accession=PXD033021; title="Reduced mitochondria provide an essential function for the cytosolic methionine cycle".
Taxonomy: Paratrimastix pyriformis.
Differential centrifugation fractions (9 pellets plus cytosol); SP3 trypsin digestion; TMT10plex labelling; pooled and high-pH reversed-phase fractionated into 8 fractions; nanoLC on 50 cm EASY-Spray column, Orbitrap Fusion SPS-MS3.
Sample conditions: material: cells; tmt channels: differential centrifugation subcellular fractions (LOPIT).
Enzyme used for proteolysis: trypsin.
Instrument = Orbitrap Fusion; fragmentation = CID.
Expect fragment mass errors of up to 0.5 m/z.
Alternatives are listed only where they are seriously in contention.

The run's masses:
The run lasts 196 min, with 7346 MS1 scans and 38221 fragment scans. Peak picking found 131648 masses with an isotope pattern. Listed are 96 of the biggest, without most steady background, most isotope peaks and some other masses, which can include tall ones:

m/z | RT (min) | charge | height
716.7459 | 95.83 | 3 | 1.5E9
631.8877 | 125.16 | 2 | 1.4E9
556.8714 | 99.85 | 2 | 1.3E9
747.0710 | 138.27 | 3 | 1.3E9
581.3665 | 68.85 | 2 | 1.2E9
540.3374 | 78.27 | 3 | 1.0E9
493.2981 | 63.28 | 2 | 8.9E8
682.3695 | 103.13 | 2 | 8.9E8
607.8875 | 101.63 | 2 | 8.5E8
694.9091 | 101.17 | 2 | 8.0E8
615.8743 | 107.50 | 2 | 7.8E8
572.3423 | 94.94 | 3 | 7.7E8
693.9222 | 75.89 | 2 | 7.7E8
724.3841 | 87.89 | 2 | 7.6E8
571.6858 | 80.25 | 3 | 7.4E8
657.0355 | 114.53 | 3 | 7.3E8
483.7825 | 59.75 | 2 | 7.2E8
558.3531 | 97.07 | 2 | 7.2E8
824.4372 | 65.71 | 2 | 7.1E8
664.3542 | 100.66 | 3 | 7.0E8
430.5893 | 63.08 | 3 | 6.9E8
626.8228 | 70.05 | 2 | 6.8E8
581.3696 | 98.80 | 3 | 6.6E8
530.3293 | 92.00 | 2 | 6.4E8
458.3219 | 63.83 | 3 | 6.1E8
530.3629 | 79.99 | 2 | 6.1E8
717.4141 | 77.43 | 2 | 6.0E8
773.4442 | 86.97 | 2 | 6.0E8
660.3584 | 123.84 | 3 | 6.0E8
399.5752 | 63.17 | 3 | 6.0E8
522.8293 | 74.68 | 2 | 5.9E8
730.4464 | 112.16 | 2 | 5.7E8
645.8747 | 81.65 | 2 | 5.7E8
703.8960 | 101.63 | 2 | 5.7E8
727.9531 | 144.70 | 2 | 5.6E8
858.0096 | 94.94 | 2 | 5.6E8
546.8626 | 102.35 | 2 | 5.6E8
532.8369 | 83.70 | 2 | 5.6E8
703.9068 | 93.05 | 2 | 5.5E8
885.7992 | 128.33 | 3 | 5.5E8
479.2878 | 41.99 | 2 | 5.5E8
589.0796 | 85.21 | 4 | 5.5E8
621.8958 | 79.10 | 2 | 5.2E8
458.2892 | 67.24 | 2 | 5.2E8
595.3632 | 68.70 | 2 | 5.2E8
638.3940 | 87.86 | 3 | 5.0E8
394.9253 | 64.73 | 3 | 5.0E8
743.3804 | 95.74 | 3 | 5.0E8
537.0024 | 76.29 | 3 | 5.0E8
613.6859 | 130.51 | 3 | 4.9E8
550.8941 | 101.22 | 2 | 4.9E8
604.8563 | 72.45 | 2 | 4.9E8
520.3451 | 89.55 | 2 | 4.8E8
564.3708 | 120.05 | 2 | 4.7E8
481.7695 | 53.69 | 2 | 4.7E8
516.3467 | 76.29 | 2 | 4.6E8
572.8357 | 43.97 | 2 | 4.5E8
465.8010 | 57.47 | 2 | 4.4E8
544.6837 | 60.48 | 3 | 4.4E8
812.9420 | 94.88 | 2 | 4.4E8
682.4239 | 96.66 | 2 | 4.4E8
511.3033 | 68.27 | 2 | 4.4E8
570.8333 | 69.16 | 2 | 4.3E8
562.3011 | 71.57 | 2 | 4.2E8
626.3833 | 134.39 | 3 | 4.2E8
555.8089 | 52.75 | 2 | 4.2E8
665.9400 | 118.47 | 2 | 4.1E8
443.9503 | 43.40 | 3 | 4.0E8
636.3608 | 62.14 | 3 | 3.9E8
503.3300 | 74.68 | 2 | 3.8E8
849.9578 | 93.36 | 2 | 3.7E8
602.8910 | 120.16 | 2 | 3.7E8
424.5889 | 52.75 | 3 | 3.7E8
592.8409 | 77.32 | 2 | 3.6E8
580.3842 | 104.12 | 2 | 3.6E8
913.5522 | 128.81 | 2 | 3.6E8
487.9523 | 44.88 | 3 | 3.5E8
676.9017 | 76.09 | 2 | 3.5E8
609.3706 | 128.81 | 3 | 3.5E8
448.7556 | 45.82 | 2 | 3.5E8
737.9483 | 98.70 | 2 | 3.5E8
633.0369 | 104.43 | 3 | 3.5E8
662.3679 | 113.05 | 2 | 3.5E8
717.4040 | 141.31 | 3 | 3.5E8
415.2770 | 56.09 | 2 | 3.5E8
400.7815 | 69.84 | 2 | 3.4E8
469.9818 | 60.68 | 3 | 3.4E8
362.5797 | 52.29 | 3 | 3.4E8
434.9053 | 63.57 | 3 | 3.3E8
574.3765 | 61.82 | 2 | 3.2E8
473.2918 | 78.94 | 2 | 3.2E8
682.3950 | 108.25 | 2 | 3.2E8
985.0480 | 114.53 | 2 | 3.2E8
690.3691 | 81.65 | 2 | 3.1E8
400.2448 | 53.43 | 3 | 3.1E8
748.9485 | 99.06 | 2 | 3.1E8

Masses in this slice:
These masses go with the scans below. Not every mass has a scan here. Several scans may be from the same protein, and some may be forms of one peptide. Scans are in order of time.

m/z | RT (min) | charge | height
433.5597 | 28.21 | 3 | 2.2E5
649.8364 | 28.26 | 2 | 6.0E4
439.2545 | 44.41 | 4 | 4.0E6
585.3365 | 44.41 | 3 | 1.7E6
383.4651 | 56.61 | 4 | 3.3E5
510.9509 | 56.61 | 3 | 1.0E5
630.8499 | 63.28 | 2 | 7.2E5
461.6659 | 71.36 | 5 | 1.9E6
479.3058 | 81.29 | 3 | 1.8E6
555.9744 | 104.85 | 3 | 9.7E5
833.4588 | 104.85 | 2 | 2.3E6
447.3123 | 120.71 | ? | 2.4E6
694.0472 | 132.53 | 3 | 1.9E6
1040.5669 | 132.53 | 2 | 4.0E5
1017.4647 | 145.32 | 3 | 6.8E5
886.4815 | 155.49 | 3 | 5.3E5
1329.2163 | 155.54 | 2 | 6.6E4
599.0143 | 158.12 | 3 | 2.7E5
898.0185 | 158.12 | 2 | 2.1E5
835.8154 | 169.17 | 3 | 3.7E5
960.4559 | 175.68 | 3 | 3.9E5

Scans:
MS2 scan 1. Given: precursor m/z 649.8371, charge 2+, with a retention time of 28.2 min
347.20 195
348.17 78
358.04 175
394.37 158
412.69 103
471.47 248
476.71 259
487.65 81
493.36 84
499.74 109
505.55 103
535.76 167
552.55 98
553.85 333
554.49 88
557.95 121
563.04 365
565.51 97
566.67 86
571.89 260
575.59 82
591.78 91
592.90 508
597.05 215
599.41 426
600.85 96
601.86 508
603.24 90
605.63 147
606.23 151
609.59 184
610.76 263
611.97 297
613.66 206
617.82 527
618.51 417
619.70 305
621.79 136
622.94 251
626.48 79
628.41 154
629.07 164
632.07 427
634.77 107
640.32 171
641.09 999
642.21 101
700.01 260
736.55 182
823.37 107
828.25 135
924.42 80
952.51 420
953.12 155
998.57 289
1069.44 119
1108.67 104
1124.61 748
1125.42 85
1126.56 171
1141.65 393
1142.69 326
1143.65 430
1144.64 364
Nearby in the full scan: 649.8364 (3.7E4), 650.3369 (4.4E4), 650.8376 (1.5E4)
Assigned peaks:
- 641.09: parent-H2O^2
- 1124.61: b9
- 599.41: b4
- 952.51: b7
- 563.04: y5 or b9^2
- 998.57: y9
- 471.47: b3 or y8^2
- 347.20: y3
- 736.55: b5
- 828.25: y7
- 499.74: y9^2
- 823.37: b6
- 1125.42: b9 isotope
Assignment: (tmt)-AGLQHSEGDR, probability 99%

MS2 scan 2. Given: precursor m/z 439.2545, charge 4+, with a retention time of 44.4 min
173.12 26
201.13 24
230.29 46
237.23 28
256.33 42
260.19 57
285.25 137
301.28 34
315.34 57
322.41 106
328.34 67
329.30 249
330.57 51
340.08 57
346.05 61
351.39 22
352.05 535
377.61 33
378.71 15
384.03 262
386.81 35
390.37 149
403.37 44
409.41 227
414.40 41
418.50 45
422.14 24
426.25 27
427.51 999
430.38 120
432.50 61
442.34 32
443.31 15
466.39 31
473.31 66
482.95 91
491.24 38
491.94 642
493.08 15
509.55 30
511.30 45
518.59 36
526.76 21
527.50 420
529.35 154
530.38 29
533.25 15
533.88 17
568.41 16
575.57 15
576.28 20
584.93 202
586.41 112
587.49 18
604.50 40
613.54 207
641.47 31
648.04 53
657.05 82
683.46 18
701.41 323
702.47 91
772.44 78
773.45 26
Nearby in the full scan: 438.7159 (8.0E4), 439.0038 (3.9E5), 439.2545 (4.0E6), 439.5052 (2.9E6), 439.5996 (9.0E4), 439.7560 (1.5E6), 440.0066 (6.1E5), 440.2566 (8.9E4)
Assigned peaks:
- 427.51: y5^2
- 491.94: y6^2
- 352.05: y7^3
- 527.50: y7^2
- 701.41: b5
- 384.03: y4^2
- 329.30: b1
- 409.41: y9^3
- 613.54: y9^2
- 584.93: y8^2
- 529.35: b3
- 390.37: y8^3
- 586.41: b4
- 702.47: b5 isotope
- 482.95: y6-H2O^2
- 657.05: y10^2
- 772.44: b6
- 473.31: y2
- 511.30: b3-H2O
- 414.40: a2
- 386.81: b6^2
- 301.28: a1
- 442.34: b2
- 641.47: b10^2
- 530.38: b3 isotope
- 773.45: b6 isotope
- 587.49: b4 isotope
Assignment: (tmt)-VISGDAESHRPK(tmt), probability 99%

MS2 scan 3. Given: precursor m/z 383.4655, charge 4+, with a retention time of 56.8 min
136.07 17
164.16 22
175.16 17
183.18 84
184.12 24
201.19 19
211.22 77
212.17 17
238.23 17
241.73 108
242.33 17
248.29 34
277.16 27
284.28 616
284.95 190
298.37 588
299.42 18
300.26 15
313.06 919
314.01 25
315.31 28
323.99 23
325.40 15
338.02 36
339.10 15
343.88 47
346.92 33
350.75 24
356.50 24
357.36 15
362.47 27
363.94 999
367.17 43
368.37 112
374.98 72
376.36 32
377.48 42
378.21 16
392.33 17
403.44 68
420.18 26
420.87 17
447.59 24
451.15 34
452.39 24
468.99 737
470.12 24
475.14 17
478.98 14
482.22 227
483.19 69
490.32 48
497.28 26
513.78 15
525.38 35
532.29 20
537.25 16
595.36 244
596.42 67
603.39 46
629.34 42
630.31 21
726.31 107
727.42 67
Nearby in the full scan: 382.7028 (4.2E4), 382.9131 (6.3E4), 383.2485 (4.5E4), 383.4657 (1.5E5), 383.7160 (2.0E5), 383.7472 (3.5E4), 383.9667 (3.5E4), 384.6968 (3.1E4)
Assigned peaks:
- 363.94: y6^2
- 313.06: y8^3
- 468.99: y8^2
- 298.37: b3^2
- 595.36: b3
- 482.22: b2
- 241.73: b2^2
- 726.31: y6
- 483.19: b2 isotope
- 596.42: b3 isotope
- 367.17: b1
- 629.34: y5
- 525.38: y9^2
- 315.31: y5^2
- 420.18: y7^2
- 630.31: y5 isotope
- 532.29: y4
Assignment: (tmt)-HDIPLPPGHYR, probability 99%

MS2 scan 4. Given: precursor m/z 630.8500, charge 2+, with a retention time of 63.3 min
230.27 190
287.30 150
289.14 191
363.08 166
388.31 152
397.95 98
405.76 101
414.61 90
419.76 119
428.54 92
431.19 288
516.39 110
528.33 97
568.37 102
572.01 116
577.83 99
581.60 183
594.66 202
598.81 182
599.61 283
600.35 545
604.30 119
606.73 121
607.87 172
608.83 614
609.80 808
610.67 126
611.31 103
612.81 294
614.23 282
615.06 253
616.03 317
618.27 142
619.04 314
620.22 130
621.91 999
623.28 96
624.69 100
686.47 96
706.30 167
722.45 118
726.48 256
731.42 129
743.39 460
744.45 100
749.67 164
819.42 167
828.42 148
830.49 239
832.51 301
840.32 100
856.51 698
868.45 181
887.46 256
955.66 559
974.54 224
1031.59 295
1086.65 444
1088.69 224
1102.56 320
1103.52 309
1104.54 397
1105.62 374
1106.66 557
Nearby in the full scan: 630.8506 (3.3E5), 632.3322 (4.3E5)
Assigned peaks:
- 621.91: parent-H2O^2
- 856.51: b8
- 955.66: b9
- 743.39: b7
- 1086.65: b10
- 431.19: b3
- 887.46: y9
- 830.49: y8
- 974.54: y10
- 289.14: y2-NH3
- 287.30: b1
- 744.45: b7 isotope
- 528.33: b4
- 686.47: b6
Assignment: (tmt)-GSGPGTGIVMR, probability 99%

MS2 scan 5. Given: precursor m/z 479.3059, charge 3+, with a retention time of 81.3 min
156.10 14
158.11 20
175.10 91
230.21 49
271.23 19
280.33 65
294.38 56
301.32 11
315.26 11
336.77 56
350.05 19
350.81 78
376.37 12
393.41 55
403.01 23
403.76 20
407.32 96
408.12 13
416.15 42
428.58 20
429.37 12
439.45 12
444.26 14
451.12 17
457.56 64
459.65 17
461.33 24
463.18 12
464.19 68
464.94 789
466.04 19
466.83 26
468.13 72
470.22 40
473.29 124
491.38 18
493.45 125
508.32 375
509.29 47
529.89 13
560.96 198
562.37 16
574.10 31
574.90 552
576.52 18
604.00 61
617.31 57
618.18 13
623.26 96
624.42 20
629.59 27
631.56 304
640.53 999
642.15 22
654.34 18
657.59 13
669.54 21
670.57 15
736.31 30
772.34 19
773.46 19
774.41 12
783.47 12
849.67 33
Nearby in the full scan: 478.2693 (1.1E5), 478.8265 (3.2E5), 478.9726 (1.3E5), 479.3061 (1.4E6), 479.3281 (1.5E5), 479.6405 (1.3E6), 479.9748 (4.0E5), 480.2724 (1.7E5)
Assigned peaks:
- 464.94: b4^2
- 574.90: b6^2
- 508.32: y4
- 631.56: b7^2
- 493.45: b5^2
- 473.29: parent-H2O^3
- 623.26: y5
- 407.32: b3^2
- 175.10: y1
- 350.81: b2^2
- 294.38: b1^2
- 509.29: y4 isotope
- 736.31: y6
- 624.42: y5 isotope
- 158.11: y1-NH3
Assignment: (tmt)-K(tmt)LIDGYIR, probability 99%

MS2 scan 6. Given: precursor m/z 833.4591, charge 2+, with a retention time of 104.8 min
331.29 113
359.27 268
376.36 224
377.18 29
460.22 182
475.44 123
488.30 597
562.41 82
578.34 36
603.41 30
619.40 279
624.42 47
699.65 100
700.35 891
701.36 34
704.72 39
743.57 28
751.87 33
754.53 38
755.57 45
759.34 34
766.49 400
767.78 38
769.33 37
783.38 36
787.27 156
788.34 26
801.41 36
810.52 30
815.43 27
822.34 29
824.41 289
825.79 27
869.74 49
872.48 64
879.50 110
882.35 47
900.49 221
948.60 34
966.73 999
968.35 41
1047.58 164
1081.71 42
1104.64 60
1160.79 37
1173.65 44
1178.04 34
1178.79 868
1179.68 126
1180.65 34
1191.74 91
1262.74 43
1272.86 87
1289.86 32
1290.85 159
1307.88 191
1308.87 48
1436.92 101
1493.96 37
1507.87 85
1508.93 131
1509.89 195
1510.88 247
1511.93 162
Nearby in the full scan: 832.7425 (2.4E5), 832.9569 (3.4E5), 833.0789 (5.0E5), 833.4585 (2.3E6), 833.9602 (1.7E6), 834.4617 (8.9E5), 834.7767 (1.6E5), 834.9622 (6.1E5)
Assigned peaks:
- 966.73: y7
- 700.35: b4
- 1178.79: y9
- 488.30: b2
- 766.49: y5
- 824.41: parent-H2O^2
- 619.40: y4
- 359.27: b1
- 376.36: y1
- 900.49: b6
- 1307.88: y10
- 460.22: a2
- 1047.58: b7
- 1290.85: b10 or y10-NH3
- 787.27: b5
- 1179.68: y9 isotope
- 475.44: y2
- 331.29: a1
- 879.50: y6
- 1191.74: b9
- 562.41: y3
- 872.48: a6
- 1104.64: b8
- 1308.87: y10 isotope
- 1173.65: b9-H2O
- 1262.74: a10
- 1081.71: y8
- 1160.79: y9-H2O
- 769.33: b5-H2O
- 701.36: b4 isotope
- 759.34: a5
- 948.60: y7-H2O
- 1289.86: y10-H2O
- 377.18: y1 isotope
- 788.34: b5 isotope
Assignment: (tmt)-EEPDSIFGSVK(tmt), probability 99%

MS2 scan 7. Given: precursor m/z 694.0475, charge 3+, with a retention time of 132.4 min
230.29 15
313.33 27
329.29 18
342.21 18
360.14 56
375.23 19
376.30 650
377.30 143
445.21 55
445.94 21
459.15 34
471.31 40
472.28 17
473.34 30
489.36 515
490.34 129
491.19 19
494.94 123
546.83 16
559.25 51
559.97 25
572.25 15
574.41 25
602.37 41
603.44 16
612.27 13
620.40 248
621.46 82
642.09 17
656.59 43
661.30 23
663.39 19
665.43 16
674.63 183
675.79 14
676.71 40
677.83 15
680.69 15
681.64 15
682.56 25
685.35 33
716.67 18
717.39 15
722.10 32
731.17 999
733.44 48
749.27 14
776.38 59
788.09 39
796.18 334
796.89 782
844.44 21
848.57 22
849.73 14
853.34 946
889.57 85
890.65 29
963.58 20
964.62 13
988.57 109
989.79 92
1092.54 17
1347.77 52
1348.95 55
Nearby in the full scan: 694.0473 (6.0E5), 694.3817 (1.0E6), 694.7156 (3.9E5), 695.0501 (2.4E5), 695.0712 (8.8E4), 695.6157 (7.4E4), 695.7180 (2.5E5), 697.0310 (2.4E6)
Assigned peaks:
- 731.17: b12^2
- 853.34: b14^2
- 796.89: b13^2
- 376.30: y1
- 489.36: y2
- 620.40: y3
- 674.63: b11^2
- 377.30: y1 isotope
- 490.34: y2 isotope
- 494.94: b8^2
- 988.57: b8
- 889.57: b7
- 621.46: y3 isotope
- 776.38: b6
- 445.21: b7^2
- 1348.95: b11 isotope
- 1347.77: b11
- 559.25: b9^2
- 733.44: y4
- 602.37: y3-H2O
- 471.31: y2-H2O
- 722.10: b12-H2O^2
- 890.65: b7 isotope
- 574.41: b4
- 661.30: b5
- 848.57: y5
- 329.29: b1
- 472.28: y2-H2O isotope
- 1092.54: y7
- 603.44: y3-H2O isotope
- 849.73: y5 isotope
Assignment: (tmt)-VSSASDLVEDDLMLK(tmt), probability 99%

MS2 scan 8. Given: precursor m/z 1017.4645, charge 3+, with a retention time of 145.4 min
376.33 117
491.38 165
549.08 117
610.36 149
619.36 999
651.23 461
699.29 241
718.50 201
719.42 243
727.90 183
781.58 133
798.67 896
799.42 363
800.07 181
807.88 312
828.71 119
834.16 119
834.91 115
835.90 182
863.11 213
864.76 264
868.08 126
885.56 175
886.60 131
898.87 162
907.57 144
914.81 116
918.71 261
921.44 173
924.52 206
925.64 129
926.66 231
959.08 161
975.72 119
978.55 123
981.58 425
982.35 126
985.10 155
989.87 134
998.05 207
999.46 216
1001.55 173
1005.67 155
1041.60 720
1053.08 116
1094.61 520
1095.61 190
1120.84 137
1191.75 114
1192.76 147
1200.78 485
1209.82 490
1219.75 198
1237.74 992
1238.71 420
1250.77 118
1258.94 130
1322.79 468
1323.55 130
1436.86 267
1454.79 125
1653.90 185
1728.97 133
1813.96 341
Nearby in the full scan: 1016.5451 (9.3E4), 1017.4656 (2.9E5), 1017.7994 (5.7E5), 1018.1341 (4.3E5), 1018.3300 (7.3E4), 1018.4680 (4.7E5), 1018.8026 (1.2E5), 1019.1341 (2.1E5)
Assigned peaks:
- 619.36: y8^2
- 1237.74: y8
- 798.67: y4
- 1041.60: y6
- 1094.61: b7
- 1209.82: b8
- 1200.78: b18^2
- 1322.79: b9
- 651.23: y3
- 981.58: b6
- 1238.71: y8 isotope
- 1813.96: b13
- 807.88: y11^2
- 1436.86: b10
- 926.66: y5
- 1219.75: y8-H2O
- 1095.61: b7 isotope
- 1653.90: b12
- 727.90: y10^2
- 921.44: y13^2
- 491.38: y2 or a2
- 1005.67: b15^2
- 907.57: b13^2
- 1728.97: y12
- 781.58: y4-NH3
- 1454.79: y10
- 376.33: y1
- 1191.75: b8-H2O or b18-H2O^2
Assignment: (tmt)-EC(cam)SLDFLDLNC(cam)GC(cam)PVDQFC(cam)DK(tmt), probability 99%

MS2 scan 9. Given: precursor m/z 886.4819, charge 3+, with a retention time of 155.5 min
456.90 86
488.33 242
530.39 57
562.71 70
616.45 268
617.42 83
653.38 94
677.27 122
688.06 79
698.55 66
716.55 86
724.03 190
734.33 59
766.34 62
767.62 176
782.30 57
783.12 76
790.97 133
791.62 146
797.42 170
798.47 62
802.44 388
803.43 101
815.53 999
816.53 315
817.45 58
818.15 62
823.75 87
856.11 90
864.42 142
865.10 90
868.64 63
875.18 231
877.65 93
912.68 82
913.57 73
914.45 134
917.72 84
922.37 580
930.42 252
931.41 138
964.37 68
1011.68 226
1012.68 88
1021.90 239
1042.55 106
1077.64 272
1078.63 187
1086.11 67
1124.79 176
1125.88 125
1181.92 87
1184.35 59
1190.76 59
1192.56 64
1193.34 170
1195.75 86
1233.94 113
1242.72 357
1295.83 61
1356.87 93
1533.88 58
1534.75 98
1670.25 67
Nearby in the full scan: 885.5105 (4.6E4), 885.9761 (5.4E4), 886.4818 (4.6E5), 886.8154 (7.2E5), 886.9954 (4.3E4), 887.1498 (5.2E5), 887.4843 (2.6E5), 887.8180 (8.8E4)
Assigned peaks:
- 815.53: b7
- 922.37: y16^2
- 802.44: y6
- 816.53: b7 isotope
- 1077.64: y8
- 616.45: y5
- 930.42: y7
- 488.33: y4
- 1021.90: b18^2 or y18^2
- 1011.68: b9
- 1078.63: y8 isotope
- 767.62: y13^2
- 1124.79: b10
- 864.42: b16^2 or y15-H2O^2
- 931.41: y7 isotope
- 790.97: b15^2
- 1125.88: b10 isotope
- 677.27: b13^2
- 803.43: y6 isotope
- 653.38: y10^2
- 1012.68: b9 isotope
- 456.90: b8^2 or y7-H2O^2
- 716.55: b6
- 617.42: y5 isotope
- 912.68: b8
- 698.55: b6-H2O
- 1192.56: b21^2
- 1295.83: b12
- 1190.76: y9
- 734.33: b14^2
- 1533.88: y13
Assignment: (tmt)-VAAGSTVPVLGNGDLFQWQDVVR, probability 99%

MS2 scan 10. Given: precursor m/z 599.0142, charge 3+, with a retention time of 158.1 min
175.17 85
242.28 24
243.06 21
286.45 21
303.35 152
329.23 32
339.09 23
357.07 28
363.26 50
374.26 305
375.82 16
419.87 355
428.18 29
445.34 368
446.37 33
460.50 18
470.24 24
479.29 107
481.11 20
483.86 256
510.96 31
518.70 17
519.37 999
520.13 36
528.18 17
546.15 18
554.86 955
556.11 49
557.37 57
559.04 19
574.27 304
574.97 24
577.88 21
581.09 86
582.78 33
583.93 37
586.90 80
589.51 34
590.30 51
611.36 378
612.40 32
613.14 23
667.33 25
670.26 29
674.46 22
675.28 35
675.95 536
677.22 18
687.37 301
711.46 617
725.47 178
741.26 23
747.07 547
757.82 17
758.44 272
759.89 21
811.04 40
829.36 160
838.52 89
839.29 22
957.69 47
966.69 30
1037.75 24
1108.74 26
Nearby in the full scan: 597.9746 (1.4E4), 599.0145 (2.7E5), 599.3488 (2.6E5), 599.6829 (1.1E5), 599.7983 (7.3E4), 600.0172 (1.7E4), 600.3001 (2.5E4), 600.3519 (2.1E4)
Assigned peaks:
- 519.37: b8^2
- 554.86: b9^2
- 711.46: b12^2
- 747.07: b13^2
- 675.95: b11^2
- 611.36: b10^2
- 445.34: y4
- 419.87: b6^2
- 374.26: y3
- 574.27: y5
- 687.37: y6
- 758.44: y7
- 483.86: b7^2
- 725.47: b5
- 829.36: y8
- 303.35: y2
- 479.29: y9^2 or b3-H2O
- 838.52: b6
- 175.17: y1
- 557.37: y5-NH3
- 811.04: b14^2
- 446.37: y4 isotope
- 329.23: b1
- 966.69: b7
- 1108.74: b9
- 1037.75: b8
Assignment: (tmt)-VPADLLQAALEAAQR, probability 99%

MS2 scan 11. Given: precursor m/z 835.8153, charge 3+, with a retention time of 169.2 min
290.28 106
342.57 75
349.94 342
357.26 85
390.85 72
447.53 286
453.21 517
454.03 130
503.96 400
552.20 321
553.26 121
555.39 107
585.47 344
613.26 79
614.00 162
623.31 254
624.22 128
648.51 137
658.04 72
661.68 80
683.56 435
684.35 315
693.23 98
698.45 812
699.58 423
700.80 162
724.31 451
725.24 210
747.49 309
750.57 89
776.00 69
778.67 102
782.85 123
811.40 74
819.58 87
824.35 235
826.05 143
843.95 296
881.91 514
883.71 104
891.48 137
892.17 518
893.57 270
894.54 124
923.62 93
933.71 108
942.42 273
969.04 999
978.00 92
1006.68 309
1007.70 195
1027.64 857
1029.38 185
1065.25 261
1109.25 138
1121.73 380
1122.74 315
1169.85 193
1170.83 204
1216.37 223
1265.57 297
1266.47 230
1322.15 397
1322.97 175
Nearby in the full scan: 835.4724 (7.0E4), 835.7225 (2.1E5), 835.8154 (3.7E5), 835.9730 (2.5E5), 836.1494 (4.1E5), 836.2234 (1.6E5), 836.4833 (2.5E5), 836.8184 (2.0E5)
Assigned peaks:
- 453.21: y3
- 724.31: y6
- 683.56: b4
- 1121.73: y10
- 552.20: y4
- 1122.74: y10 isotope
- 1006.68: b7
- 447.53: b6^2
- 942.42: b16^2
- 893.57: b6
- 623.31: y5
- 725.24: y6 isotope
- 1007.70: b7 isotope
- 1169.85: b8
- 826.05: b14-H2O^2
- 648.51: b10-H2O^2
- 891.48: b15^2
- 454.03: y3 isotope
- 624.22: y5 isotope
- 894.54: b6 isotope
- 553.26: y4 isotope
- 555.39: b3
- 290.28: y2
- 778.67: b13^2
- 693.23: b11^2
- 978.00: b17^2
- 750.57: y14^2
- 342.57: b4^2
- 390.85: b5^2
Assignment: (tmt)-LVLQPILYGSAGNLITAVYDR, probability 99%

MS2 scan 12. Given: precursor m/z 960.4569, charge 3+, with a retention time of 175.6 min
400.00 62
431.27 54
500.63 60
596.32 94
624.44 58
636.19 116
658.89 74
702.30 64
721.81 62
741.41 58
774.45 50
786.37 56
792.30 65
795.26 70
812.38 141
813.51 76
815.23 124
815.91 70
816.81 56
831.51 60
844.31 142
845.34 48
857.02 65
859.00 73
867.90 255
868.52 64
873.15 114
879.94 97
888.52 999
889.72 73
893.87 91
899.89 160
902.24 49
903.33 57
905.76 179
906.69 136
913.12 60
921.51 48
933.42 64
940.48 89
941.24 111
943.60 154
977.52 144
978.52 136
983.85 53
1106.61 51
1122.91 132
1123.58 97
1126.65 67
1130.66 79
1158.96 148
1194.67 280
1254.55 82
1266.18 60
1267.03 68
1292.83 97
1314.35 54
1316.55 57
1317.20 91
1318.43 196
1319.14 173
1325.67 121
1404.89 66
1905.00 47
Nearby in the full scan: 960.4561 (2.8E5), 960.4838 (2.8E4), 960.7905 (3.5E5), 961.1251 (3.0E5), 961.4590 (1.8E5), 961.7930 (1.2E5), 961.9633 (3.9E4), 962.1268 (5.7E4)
Assigned peaks:
- 977.52: y9
- 1122.91: b18^2
- 815.23: b5
- 636.19: y6
- 1130.66: b8
- 721.81: b12-H2O^2
- 1316.55: b10
- 902.24: b6
Assignment: (tmt)-AAQWESLDDASGQWQPMLAAEQAF, probability 90%

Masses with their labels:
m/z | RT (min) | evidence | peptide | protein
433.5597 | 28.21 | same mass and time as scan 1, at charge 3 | (tmt)-AGLQHSEGDR | tRNA-dihydrouridine(47) synthase [NAD(P)(+)] (A0ABQ8UD54)
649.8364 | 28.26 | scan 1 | (tmt)-AGLQHSEGDR | tRNA-dihydrouridine(47) synthase [NAD(P)(+)] (A0ABQ8UD54)
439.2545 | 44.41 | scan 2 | (tmt)-VISGDAESHRPK(tmt) | Actin binding protein (A0ABQ8U8B9)
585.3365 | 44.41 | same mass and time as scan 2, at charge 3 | (tmt)-VISGDAESHRPK(tmt) | Actin binding protein (A0ABQ8U8B9)
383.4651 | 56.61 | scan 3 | (tmt)-HDIPLPPGHYR | F-box domain-containing protein (A0ABQ8UL77)
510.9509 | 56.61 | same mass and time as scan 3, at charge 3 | (tmt)-HDIPLPPGHYR | F-box domain-containing protein (A0ABQ8UL77)
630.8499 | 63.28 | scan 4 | (tmt)-GSGPGTGIVMR | WWE domain-containing protein (A0ABQ8U887)
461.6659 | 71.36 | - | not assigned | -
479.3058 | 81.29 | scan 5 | (tmt)-K(tmt)LIDGYIR | Actin binding protein (A0ABQ8U8B9)
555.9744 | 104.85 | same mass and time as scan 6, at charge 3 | (tmt)-EEPDSIFGSVK(tmt) | F-box domain-containing protein (A0ABQ8UL77)
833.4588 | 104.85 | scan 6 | (tmt)-EEPDSIFGSVK(tmt) | F-box domain-containing protein (A0ABQ8UL77)
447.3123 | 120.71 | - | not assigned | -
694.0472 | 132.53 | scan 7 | (tmt)-VSSASDLVEDDLMLK(tmt) | Actin binding protein (A0ABQ8U8B9)
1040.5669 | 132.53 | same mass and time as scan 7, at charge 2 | (tmt)-VSSASDLVEDDLMLK(tmt) | Actin binding protein (A0ABQ8U8B9)
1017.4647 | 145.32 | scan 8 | (tmt)-EC(cam)SLDFLDLNC(cam)GC(cam)PVDQFC(cam)DK(tmt) | tRNA-dihydrouridine(47) synthase [NAD(P)(+)] (A0ABQ8UD54)
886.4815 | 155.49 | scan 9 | (tmt)-VAAGSTVPVLGNGDLFQWQDVVR | tRNA-dihydrouridine(47) synthase [NAD(P)(+)] (A0ABQ8UD54)
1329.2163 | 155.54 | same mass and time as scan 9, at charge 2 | (tmt)-VAAGSTVPVLGNGDLFQWQDVVR | tRNA-dihydrouridine(47) synthase [NAD(P)(+)] (A0ABQ8UD54)
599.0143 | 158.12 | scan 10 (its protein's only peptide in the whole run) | (tmt)-VPADLLQAALEAAQR | Cytidine deaminase (A0ABQ8UWF9) (rests on one peptide)
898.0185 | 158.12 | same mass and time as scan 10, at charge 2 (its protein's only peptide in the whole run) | (tmt)-VPADLLQAALEAAQR | Cytidine deaminase (A0ABQ8UWF9) (rests on one peptide)
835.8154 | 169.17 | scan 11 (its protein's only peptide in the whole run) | (tmt)-LVLQPILYGSAGNLITAVYDR | Ubiquitin-like domain-containing protein (A0ABQ8U5N2) (rests on one peptide)
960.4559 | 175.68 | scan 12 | (tmt)-AAQWESLDDASGQWQPMLAAEQAF | WWE domain-containing protein (A0ABQ8U887)

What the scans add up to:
- Scans 1, 8 and 9: 3 peptides of tRNA-dihydrouridine(47) synthase [NAD(P)(+)] (PAPYR_9783, A0ABQ8UD54). These scans cover residues 1373-1382, 1543-1563 and 1699-1721 of its 1864 residues.
- Scans 2, 5 and 7: 3 peptides of Actin binding protein (PAPYR_10646, A0ABQ8U8B9). These scans cover residues 74-85, 124-138 and 153-160 of its 266 residues.
- Scans 3 and 6: 2 peptides of F-box domain-containing protein (PAPYR_6059, A0ABQ8UL77). These scans cover residues 69-79 and 92-102 of its 223 residues.
- Scans 4 and 12: 2 peptides of WWE domain-containing protein (PAPYR_11311, A0ABQ8U887). These scans cover residues 98-121 and 132-142 of its 173 residues.